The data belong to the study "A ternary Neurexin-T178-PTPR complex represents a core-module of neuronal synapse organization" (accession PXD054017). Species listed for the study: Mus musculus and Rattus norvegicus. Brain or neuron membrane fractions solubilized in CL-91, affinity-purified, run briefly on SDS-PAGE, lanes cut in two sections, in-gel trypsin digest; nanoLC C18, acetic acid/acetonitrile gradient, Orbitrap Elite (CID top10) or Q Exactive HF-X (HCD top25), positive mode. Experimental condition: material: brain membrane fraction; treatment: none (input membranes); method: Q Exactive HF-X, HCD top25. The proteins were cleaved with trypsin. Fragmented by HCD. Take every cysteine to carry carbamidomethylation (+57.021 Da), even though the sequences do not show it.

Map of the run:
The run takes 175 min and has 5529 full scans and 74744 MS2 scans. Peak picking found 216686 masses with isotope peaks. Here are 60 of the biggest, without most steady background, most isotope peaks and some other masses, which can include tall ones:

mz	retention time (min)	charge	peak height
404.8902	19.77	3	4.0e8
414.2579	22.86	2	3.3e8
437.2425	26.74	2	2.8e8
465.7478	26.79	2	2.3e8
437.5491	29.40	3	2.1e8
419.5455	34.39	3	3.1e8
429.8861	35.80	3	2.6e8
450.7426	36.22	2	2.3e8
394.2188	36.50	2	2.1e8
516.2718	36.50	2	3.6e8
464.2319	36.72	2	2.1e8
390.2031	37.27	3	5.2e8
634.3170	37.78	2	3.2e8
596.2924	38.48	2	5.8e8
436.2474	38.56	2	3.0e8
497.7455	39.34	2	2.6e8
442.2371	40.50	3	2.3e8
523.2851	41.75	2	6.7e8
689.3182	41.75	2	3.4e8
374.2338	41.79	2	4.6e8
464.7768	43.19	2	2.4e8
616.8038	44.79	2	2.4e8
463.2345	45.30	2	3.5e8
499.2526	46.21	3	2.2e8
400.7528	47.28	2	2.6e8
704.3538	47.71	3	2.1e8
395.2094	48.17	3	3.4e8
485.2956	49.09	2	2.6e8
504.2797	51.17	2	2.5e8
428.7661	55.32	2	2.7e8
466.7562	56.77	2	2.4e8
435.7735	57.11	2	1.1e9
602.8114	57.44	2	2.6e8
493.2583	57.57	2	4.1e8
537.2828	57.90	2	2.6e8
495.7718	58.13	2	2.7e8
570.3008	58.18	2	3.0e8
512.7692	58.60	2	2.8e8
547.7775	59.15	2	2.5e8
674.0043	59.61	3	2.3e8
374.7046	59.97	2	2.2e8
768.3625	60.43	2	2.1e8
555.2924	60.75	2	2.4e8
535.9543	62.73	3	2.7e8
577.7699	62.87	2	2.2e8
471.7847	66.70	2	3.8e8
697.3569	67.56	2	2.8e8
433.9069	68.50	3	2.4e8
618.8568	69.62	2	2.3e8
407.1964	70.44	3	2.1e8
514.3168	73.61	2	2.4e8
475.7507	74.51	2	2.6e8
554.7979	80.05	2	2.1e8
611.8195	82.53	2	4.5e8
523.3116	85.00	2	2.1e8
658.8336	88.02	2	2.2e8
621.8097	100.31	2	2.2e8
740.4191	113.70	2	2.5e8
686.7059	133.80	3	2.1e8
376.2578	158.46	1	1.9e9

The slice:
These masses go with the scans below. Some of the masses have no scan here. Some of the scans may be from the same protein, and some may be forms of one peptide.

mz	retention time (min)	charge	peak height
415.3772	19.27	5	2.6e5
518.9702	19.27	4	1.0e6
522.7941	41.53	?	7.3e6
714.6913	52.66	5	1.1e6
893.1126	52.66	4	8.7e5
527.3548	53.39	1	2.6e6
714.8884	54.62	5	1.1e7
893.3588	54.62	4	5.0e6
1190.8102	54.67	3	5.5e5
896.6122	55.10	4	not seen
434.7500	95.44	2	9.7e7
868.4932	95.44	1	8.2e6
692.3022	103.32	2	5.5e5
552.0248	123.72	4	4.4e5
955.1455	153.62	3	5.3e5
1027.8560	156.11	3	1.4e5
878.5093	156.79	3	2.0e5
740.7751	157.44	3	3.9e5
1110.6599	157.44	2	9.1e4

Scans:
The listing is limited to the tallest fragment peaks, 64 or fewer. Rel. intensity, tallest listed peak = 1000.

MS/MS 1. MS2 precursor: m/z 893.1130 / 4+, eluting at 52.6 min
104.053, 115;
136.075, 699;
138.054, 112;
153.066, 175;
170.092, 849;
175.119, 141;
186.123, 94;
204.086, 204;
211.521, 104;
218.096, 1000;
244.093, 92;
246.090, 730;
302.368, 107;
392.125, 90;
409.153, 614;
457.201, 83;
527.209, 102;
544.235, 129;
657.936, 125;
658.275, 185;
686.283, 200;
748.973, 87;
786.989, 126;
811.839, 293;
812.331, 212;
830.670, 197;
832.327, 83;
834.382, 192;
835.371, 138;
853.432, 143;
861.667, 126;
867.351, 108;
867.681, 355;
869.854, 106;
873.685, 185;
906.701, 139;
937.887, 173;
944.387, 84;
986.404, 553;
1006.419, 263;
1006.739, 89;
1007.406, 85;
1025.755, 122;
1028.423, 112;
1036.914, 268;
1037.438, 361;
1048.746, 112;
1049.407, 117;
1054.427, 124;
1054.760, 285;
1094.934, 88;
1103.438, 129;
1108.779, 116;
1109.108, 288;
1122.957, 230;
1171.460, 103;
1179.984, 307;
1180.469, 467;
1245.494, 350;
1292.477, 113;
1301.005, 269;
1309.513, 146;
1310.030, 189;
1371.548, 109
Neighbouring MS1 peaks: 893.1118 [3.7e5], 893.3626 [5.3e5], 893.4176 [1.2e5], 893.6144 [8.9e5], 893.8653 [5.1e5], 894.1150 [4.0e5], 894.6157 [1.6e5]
Shortlist:
1. NMYSGGENVQMNGDTPHDGGHGGGGHGDCEELQR, probability 90%
Protein: Electrogenic sodium bicarbonate cotransporter 1 (Slc4a4, O88343)
Ion assignments:
  218.096 a2
  246.090 b2
  136.075 immonium Y
  409.153 b3
  986.404 y19^2
  1180.469 y23^2+i
  1245.494 y24^2
  1179.984 y23^2
  811.839 y16^2
  1109.108 y32^3+i
  1054.760 y31^3+i
  1301.005 y25-17^2
  1036.914 y20^2
  1006.419 y8
  1122.957 y22^2
  812.331 y16^2+i
  686.283 y13^2
  830.670 y24^3
  834.382 y6
  1310.030 y25^2+i
  658.275 y19^3+i
  937.887 y18^2
  1309.513 y25^2
  175.119 y1
  835.371 y6+i
  786.989 y23^3
  657.936 y19^3
  1054.427 y31^3
  1108.779 y32^3
  104.053 immonium M
  1028.423 y20-17^2
  1371.548 y13
  1171.460 y23-17^2
  244.093 internal-EN
  392.125 b3-17
  748.973 y22^3
  1007.406 y8+i
  944.387 y27^3

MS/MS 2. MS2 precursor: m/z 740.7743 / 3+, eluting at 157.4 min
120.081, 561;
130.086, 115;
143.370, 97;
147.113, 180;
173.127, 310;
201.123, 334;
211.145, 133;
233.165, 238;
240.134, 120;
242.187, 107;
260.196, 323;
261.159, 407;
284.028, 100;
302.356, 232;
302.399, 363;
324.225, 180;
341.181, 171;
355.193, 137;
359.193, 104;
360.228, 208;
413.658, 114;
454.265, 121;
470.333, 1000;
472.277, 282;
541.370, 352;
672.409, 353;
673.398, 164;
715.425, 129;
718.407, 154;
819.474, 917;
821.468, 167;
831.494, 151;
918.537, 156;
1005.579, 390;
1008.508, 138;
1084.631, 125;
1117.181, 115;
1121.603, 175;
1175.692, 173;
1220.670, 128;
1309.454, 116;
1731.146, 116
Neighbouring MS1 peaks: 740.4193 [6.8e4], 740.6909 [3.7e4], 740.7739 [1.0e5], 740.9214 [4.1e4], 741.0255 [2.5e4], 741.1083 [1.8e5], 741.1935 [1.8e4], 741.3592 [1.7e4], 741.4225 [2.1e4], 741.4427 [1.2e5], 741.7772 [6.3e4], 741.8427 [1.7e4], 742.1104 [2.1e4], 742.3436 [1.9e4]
Shortlist:
1. VTGTLVFILTGLSVFMAPILK, probability 99%
Protein: Electrogenic sodium bicarbonate cotransporter 1 (Slc4a4, O88343)
Ion assignments:
  470.333 y4
  819.474 y7
  120.081 immonium F
  261.159 internal-FI
  1005.579 y9
  672.409 y6
  541.370 y5
  201.123 b2
  260.196 y2
  173.127 a2
  472.277 b5
  233.165 internal-FI-28
  360.228 internal-LVF
  147.113 y1
  324.225 internal-PIL
  1175.692 y11
  341.181 b4-18
  918.537 y8
  718.407 b7
  831.494 b8
  211.145 internal-PI
  1084.631 b11-18
  454.265 b5-18
  240.134 b3-18
  130.086 y1-17
  242.187 y2-18
  359.193 b4

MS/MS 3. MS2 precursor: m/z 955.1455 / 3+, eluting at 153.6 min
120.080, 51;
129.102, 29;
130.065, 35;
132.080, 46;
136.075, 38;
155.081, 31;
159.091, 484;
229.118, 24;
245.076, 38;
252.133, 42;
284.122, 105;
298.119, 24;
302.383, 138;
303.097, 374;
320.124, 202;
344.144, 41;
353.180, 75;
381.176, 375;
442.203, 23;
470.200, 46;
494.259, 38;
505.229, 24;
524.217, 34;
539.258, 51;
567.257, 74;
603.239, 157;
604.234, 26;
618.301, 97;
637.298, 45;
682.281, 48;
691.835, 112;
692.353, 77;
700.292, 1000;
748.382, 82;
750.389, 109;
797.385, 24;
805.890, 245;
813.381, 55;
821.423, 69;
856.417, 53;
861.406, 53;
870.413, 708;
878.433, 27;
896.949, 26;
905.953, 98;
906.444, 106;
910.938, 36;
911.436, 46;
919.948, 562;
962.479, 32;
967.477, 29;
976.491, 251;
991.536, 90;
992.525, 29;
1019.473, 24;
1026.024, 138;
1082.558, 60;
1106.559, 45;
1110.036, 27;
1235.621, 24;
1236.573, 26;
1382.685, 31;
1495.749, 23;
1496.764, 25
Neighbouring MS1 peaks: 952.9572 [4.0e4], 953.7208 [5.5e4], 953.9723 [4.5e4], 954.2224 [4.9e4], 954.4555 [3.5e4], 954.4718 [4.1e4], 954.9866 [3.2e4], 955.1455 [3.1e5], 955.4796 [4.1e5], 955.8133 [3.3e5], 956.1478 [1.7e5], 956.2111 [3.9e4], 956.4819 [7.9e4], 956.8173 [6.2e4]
Shortlist:
1. DRHDLIAGIDEFLDEVIVLPPGEWD, probability 99%
Protein: Electrogenic sodium bicarbonate cotransporter 1 (Slc4a4, O88343)
Ion assignments:
  700.292 y6
  870.413 b15^2
  919.948 b16^2
  159.091 immonium W
  381.176 internal-PPGE
  976.491 b17^2
  805.890 b14^2
  320.124 y2
  603.239 y5
  1026.024 b18^2
  691.835 b12^2
  750.389 b6
  284.122 internal-PGE
  618.301 b11^2
  991.536 b9
  748.382 b13^2
  567.257 internal-PPGEW
  821.423 b7
  1082.558 b19^2
  813.381 y7
  861.406 b8-17
  120.080 immonium F
  682.281 y6-18
  470.200 internal-PGEW
  911.436 b16-17^2
  1106.559 b10
  637.298 b5
  252.133 internal-PPG
  344.144 internal-DEV
  245.076 internal-DE
  910.938 b16-18^2
  524.217 b4
  1382.685 b12
  155.081 internal-PG
  967.477 b17-18^2
  992.525 b9+i
  878.433 b8
  604.234 y5+i
  1496.764 b13+i
  797.385 b14-17^2
  229.118 internal-DL
  505.229 internal-IDEF
  1495.749 b13

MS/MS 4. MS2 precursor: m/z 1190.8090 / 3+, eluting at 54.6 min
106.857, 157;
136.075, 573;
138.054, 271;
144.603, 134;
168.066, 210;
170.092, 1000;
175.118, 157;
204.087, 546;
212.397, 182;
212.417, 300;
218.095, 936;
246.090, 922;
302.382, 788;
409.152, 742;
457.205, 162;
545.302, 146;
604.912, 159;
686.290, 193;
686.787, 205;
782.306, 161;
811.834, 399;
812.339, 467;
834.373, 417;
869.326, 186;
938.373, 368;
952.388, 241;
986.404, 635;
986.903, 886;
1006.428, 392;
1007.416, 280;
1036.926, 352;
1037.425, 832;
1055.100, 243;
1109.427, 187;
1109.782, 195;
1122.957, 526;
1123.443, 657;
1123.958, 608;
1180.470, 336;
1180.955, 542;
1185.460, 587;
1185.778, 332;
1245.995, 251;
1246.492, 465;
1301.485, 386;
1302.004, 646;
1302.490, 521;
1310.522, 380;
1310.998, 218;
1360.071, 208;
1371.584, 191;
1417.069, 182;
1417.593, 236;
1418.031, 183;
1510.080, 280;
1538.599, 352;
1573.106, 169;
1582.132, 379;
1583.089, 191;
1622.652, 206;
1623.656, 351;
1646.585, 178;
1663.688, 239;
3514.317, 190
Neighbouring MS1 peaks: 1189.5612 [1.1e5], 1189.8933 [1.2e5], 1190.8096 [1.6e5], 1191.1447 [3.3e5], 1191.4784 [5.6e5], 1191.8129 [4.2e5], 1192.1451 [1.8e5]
Relative to scan 1, the neutral mass is about 0.98 Da heavier. Recurring here: scan 1's y1, y6, y8, y13^2, y16^2, y19^2, y20^2 and y22^2. Moved by the same mass, divided by the ion's charge: scan 1's y23^2 to 1180.470, y24^2 to 1245.995.
Shortlist:
1. NMYSGGENVQMN(deam)GDTPHDGGHGGGGHGDCEELQR, probability 90%
Protein: Electrogenic sodium bicarbonate cotransporter 1 (Slc4a4, O88343)
Ion assignments:
  218.095 a2
  246.090 b2
  986.903 y19^2+i
  1037.425 y20^2+i
  409.152 b3
  1123.443 y22^2+i
  1302.004 y25-17^2+i
  986.404 y19^2
  1123.958 y22^2+2i
  136.075 immonium Y
  1180.955 y23^2+i
  1122.957 y22^2
  1302.490 b27-18^2
  812.339 y16^2+i
  1246.492 y24^2+i
  834.373 y6
  811.834 y16^2
  1006.428 y8
  1301.485 y25-17^2
  1036.926 y20^2
  1623.656 y16+i
  1180.470 y23^2
  1007.416 y8+i
  1245.995 y24^2
  952.388 b9
  1622.652 y16
  686.787 y13^2+i
  686.290 y13^2
  1371.584 y13
  1573.106 y31-17^2
  175.118 y1
  545.302 y4

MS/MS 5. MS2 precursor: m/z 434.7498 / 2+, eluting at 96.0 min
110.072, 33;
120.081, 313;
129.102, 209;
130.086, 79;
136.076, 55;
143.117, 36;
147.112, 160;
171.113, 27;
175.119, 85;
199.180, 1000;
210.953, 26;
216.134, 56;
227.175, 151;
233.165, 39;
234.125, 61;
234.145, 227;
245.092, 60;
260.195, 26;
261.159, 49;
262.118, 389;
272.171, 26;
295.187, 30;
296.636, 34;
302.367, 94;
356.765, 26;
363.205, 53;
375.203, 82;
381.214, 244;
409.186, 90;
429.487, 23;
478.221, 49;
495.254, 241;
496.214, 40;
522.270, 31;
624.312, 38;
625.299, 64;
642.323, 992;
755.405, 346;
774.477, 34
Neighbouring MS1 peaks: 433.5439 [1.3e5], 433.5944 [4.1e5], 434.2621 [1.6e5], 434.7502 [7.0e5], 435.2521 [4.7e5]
Shortlist:
1. LLFNFSK, probability 99%
Protein: Electrogenic sodium bicarbonate cotransporter 1 (Slc4a4, O88343)
Ion assignments:
  199.180 a2
  642.323 y5
  262.118 internal-FN
  755.405 y6
  120.081 immonium F
  381.214 y3
  495.254 y4
  234.145 y2
  129.102 y1-18
  147.112 y1
  227.175 b2
  409.186 internal-FNF
  375.203 internal-LFN
  130.086 y1-17
  625.299 y5-17
  234.125 internal-FN-28
  216.134 y2-18
  363.205 y3-18
  261.159 internal-LF
  496.214 internal-FNFS
  233.165 internal-LF-28
  624.312 y5-18
  522.270 internal-LFNF

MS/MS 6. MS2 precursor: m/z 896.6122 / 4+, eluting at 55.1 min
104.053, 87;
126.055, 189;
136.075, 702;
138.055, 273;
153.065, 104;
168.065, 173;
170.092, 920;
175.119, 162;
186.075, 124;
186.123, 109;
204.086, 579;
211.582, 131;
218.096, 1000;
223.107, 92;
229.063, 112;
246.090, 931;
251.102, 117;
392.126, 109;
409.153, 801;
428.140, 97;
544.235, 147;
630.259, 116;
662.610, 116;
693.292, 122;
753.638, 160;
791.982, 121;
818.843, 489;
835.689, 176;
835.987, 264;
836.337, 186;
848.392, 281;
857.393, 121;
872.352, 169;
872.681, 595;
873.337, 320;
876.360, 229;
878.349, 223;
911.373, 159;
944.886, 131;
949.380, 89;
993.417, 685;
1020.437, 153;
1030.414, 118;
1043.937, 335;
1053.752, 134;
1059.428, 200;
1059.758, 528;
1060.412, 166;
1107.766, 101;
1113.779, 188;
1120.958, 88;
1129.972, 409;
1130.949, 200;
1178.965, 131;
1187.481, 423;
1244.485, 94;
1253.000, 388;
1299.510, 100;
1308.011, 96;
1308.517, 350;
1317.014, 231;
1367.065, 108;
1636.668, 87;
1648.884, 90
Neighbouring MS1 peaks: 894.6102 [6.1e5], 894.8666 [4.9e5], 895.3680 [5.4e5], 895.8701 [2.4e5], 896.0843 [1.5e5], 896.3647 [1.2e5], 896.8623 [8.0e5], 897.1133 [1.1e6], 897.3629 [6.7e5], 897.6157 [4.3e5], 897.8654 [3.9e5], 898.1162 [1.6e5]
Shortlist:
1. NMYSGGENVQMNGDTPHDGGHGGGGHGDCE(me)ELQR, probability 20%
2. NMYSGGENVQMNGDTPHDGGHGGGGHGDCEE(me)LQR, probability 20%
3. anything else, probability 60%
Protein: Electrogenic sodium bicarbonate cotransporter 1 (Slc4a4, O88343), if the peptide is right
Ion assignments (first sequence):
  218.096 a2
  246.090 b2
  409.153 b3
  136.075 immonium Y
  993.417 y19^2
  818.843 y16^2
  1129.972 y22^2
  1043.937 y20^2
  848.392 y6
  876.360 y17^2
  175.119 y1
  753.638 y22^3
  1020.437 y8
  944.886 y18^2
  693.292 y13^2
  251.102 internal-YS
  630.259 y18^3
  662.610 y19^3
  229.063 b2-17
  392.126 b3-17
  1308.011 y25-17^2
  223.107 internal-YS-28
  1120.958 y22-18^2
  104.053 immonium M
  1636.668 y16

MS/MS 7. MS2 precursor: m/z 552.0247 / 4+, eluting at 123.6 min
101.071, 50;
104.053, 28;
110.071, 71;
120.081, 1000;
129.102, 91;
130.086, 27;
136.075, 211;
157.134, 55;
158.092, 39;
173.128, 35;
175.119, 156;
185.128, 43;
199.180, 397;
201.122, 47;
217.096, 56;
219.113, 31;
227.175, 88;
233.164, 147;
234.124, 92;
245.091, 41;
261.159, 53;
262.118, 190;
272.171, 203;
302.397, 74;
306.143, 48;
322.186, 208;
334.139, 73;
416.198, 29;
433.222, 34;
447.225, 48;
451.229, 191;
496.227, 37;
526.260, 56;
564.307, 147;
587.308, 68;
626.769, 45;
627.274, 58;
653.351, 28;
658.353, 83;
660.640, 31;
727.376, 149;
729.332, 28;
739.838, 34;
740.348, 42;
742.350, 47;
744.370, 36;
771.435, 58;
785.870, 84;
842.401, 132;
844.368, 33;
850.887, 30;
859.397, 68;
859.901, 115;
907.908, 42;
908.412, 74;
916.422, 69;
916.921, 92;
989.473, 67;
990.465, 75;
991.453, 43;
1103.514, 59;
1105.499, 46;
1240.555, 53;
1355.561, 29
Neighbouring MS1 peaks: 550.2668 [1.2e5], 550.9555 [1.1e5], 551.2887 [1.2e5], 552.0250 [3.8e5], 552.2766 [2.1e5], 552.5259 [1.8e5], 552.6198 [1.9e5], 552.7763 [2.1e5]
Shortlist:
1. LLFNFSKDHNFDYLEFR, probability 99%
Protein: Electrogenic sodium bicarbonate cotransporter 1 (Slc4a4, O88343)
Ion assignments:
  120.081 immonium F
  199.180 a2
  136.075 immonium Y
  322.186 y2
  451.229 y3
  262.118 internal-FN
  175.119 y1
  727.376 y5
  233.164 internal-LF-28
  564.307 y4
  842.401 y6
  859.901 y13^2+i
  916.921 y14^2+i
  234.124 internal-FN-28
  227.175 b2
  785.870 y12^2
  990.465 y7+i
  908.412 y14-17^2+i
  110.071 immonium H
  916.422 y14^2
  859.397 y13^2
  989.473 y7
  1103.514 y8
  1240.555 y9
  261.159 internal-LF
  742.350 y11^2
  991.453 y7+2i
  907.908 y14-17^2
  158.092 y1-17
  433.222 y3-18
  850.887 y13-17^2

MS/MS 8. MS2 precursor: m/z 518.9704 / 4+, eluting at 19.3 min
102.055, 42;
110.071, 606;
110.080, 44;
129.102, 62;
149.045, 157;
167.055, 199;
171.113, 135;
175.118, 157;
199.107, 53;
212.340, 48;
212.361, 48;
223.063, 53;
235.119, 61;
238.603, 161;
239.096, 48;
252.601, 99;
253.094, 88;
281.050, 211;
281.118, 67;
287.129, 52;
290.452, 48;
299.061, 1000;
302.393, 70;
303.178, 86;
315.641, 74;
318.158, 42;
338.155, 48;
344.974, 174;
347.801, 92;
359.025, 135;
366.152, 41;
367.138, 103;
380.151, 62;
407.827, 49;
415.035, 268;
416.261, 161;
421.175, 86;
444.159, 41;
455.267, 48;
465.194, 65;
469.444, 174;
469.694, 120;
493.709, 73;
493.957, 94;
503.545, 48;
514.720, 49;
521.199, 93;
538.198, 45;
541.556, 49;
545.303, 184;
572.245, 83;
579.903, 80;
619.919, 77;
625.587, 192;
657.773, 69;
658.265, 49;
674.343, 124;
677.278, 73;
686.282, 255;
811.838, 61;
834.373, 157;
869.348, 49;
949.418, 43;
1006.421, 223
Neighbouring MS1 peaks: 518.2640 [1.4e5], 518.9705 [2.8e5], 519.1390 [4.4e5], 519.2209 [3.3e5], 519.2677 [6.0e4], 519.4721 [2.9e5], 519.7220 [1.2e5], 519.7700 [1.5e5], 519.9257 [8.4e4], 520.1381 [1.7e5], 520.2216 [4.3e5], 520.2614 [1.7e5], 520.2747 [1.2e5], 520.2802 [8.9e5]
Compared with scan 1, this peptide measures about 1496.57 Da lighter. Shared peaks include that scan's y1, y6, y8, y13^2 and y16^2.
Shortlist:
1. TPHDGGHGGGGHGDCEELQR, probability 99%
Protein: Electrogenic sodium bicarbonate cotransporter 1 (Slc4a4, O88343)
Ion assignments:
  110.071 immonium H
  686.282 y13^2
  1006.421 y8
  625.587 y18^3
  545.303 y4
  469.444 y18^4
  416.261 y3
  175.118 y1
  834.373 y6
  171.113 a2
  674.343 y5
  469.694 y18^4+i
  367.138 internal-HDGG
  493.957 y19^4+i
  253.094 internal-HD
  303.178 y2
  572.245 y9^2
  579.903 y17^3
  677.278 y13-18^2
  493.709 y19^4
  657.773 y12^2
  811.838 y16^2
  235.119 internal-PH
  199.107 b2
  514.720 p-17^4
  658.265 y12^2+i
  541.556 y16^3
  869.348 y17^2
  503.545 y14^3
  102.055 immonium E
  318.158 b3-18

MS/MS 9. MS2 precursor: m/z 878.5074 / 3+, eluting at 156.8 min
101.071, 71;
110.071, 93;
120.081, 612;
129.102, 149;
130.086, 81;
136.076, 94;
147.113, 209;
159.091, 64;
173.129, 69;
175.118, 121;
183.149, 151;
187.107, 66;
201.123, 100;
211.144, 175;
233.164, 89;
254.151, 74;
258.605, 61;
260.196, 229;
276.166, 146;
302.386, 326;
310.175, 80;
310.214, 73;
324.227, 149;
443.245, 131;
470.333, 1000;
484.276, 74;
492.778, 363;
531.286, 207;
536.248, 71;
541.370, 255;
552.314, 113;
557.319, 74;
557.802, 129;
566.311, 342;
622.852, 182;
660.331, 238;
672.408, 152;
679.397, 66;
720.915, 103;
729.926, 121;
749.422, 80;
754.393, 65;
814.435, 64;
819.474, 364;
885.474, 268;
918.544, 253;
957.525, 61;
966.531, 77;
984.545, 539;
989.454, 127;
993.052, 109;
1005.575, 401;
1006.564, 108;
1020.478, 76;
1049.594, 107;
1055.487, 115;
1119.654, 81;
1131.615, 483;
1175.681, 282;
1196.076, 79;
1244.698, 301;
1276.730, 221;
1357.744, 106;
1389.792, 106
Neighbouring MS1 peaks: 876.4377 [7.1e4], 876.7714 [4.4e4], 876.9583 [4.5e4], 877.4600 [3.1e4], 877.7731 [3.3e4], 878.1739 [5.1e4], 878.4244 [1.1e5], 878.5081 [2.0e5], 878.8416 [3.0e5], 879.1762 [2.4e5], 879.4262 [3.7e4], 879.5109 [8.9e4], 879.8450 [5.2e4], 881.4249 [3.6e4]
Against scan 2, this peptide measures about 413.20 Da heavier. Recurring here: scan 2's y2, y4, y5, y6, y7, y8, y9 and y11. Shifted by that mass: scan 2's b5 to 885.474 (b8 here), b7 to 1131.615 (b10 here), b8 to 1244.698 (b11 here).
Shortlist:
1. EQRVTGTLVFILTGLSVFMAPILK, probability 99%
Protein: Electrogenic sodium bicarbonate cotransporter 1 (Slc4a4, O88343)
Ion assignments:
  470.333 y4
  120.081 immonium F
  984.545 b9
  1131.615 b10
  1005.575 y9
  819.474 y7
  492.778 b9^2
  566.311 b10^2
  1244.698 b11
  1175.681 y11
  885.474 b8
  541.370 y5
  918.544 y8
  260.196 y2
  1276.730 y12
  147.113 y1
  622.852 b11^2
  211.144 internal-PI
  672.408 y6
  183.149 internal-PI-28
  129.102 y1-18
  324.227 internal-PIL
  443.245 b8^2
  557.802 b10-17^2
  729.926 b13^2
  1006.564 y9+i
  720.915 b13-18^2
  201.123 internal-VT
  130.086 y1-17
  749.422 b14-18^2
  966.531 b9-18
  101.071 immonium Q
  173.129 internal-VT-28
  679.397 b12^2
  187.107 internal-SV
  754.393 b7-18

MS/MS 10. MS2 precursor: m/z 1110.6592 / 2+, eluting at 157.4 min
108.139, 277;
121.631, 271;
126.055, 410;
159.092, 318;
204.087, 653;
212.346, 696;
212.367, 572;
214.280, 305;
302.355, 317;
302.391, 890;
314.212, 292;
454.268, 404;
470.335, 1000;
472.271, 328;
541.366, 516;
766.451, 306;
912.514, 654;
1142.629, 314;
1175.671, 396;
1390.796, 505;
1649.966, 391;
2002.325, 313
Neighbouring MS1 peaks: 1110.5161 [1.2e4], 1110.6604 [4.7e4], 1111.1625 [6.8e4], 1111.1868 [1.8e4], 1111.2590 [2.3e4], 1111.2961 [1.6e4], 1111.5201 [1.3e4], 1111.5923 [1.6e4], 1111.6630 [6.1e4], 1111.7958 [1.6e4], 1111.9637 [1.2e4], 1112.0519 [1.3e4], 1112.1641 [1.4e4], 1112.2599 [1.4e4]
Same neutral mass as scan 2, at another charge and at about the same time. Shared peaks include scan 2's b5, y4, y5 and y11.
Shortlist:
1. VTGTLVFILTGLSVFMAPILK, probability 90%
Protein: Electrogenic sodium bicarbonate cotransporter 1 (Slc4a4, O88343)
Ion assignments:
  470.335 y4
  541.366 y5
  454.268 b5-18
  1175.671 y11
  1649.966 y15
  472.271 b5

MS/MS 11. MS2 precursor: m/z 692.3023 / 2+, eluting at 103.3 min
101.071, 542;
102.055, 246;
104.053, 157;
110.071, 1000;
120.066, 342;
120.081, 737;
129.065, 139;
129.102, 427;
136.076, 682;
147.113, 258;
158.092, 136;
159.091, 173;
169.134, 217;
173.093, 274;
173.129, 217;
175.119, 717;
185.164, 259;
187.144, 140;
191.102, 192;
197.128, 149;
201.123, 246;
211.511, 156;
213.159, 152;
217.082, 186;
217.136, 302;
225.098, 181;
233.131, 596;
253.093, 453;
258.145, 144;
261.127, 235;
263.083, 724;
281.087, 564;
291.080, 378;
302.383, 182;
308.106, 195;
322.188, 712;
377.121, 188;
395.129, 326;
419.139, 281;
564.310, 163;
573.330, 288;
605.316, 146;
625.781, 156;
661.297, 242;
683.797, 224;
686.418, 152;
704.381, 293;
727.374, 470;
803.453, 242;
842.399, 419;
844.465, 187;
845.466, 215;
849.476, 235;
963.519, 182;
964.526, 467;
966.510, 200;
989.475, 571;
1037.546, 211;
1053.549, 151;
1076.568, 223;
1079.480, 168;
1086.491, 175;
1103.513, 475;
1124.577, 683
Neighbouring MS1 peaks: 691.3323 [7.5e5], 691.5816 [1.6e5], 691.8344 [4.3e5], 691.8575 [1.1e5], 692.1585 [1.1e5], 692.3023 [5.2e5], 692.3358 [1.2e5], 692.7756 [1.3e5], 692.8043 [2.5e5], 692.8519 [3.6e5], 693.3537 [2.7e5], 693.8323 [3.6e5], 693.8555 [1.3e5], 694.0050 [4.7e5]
Against scan 7, this peptide measures about 821.48 Da lighter. Recurring here: that scan's y1, y2, y4, y5, y6, y7 and y8.
Shortlist:
1. (fo)-DHNFDYLEFR, probability 85%
2. anything else, probability 15%
Protein: Electrogenic sodium bicarbonate cotransporter 1 (Slc4a4, O88343)
Ion assignments:
  110.071 immonium H
  120.081 immonium F
  263.083 b2-18
  175.119 y1
  322.188 y2
  136.076 immonium Y
  989.475 y7
  281.087 b2
  1103.513 y8
  727.374 y5
  253.093 a2
  842.399 y6
  395.129 b3
  102.055 immonium E
  683.797 p-17^2
  377.121 b3-18
  1086.491 y8-17
  564.310 y4
  158.092 y1-17

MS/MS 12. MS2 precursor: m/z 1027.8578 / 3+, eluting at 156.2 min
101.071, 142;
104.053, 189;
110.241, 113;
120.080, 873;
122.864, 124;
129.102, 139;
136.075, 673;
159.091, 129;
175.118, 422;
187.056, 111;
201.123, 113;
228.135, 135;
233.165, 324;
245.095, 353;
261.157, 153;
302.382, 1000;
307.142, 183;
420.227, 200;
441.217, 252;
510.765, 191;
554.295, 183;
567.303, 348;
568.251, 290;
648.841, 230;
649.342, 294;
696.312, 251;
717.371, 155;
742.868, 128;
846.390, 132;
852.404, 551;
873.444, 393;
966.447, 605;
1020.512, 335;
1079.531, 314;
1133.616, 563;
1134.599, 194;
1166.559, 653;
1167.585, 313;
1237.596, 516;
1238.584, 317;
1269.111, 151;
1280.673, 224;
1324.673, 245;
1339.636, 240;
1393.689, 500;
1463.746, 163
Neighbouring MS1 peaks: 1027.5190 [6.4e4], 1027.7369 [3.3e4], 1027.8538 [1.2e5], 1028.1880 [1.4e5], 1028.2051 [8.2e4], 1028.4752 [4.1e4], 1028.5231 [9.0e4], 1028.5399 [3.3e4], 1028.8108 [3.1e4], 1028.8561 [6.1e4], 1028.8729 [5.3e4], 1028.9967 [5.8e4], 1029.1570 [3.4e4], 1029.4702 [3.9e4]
Shortlist:
1. FIPM(ox)PVLYGVFLYMGVASLNGVQFMDR picked at isotope +1, probability 70%
2. FIP(ox)MPVLYGVFLYMGVASLNGVQFMDR picked at isotope +1, probability 10%
3. FIPMP(ox)VLYGVFLYMGVASLNGVQFMDR picked at isotope +1, probability 10%
Protein: Electrogenic sodium bicarbonate cotransporter 1 (Slc4a4, O88343)
Ion assignments (first sequence):
  120.080 immonium F
  136.075 immonium Y
  1166.559 y10
  966.447 y8
  1133.616 b10
  852.404 y7
  1237.596 y11
  1393.689 y13
  175.118 y1
  245.095 internal-PM(ox)
  233.165 a2
  1238.584 y11+i
  1079.531 y9
  568.251 y4
  441.217 internal-PM(ox)PV
  696.312 y5
  1280.673 b11
  104.053 immonium M
  554.295 internal-PM(ox)PVL
  717.371 internal-PM(ox)PVLY
  261.157 b2
  101.071 immonium Q
  228.135 internal-LN
  201.123 internal-SL

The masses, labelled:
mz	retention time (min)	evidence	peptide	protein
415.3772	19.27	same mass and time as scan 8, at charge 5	TPHDGGHGGGGHGDCEELQR	Slc4a4
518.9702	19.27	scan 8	TPHDGGHGGGGHGDCEELQR	Slc4a4
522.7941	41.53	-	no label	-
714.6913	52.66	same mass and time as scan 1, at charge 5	NMYSGGENVQMNGDTPHDGGHGGGGHGDCEELQR	Slc4a4
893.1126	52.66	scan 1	NMYSGGENVQMNGDTPHDGGHGGGGHGDCEELQR	Slc4a4
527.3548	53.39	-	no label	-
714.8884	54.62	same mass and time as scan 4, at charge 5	NMYSGGENVQMN(deam)GDTPHDGGHGGGGHGDCEELQR	Slc4a4
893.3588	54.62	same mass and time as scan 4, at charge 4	NMYSGGENVQMN(deam)GDTPHDGGHGGGGHGDCEELQR	Slc4a4
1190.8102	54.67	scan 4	NMYSGGENVQMN(deam)GDTPHDGGHGGGGHGDCEELQR	Slc4a4
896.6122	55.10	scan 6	NMYSGGENVQMNGDTPHDGGHGGGGHGDCE(me)ELQR (only a guess)	Slc4a4, if the peptide is right
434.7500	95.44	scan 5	LLFNFSK	Slc4a4
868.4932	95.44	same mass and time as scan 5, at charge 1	LLFNFSK	Slc4a4
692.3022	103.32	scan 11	(fo)-DHNFDYLEFR	Slc4a4
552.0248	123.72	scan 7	LLFNFSKDHNFDYLEFR	Slc4a4
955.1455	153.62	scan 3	DRHDLIAGIDEFLDEVIVLPPGEWD	Slc4a4
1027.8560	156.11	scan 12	FIPM(ox)PVLYGVFLYMGVASLNGVQFMDR picked at isotope +1 (site uncertain)	Slc4a4
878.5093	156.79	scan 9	EQRVTGTLVFILTGLSVFMAPILK	Slc4a4
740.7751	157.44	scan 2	VTGTLVFILTGLSVFMAPILK	Slc4a4
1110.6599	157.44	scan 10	VTGTLVFILTGLSVFMAPILK	Slc4a4

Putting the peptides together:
- Scans 1, 2, 3, 4, 5, 7, 8, 9, 10, 11 and 12: 9 peptides of Electrogenic sodium bicarbonate cotransporter 1 (Slc4a4, O88343). These scans cover residues 362-386, 405-438, 538-554 and 875-925 of its 1079 residues. Scan 6 may belong here too.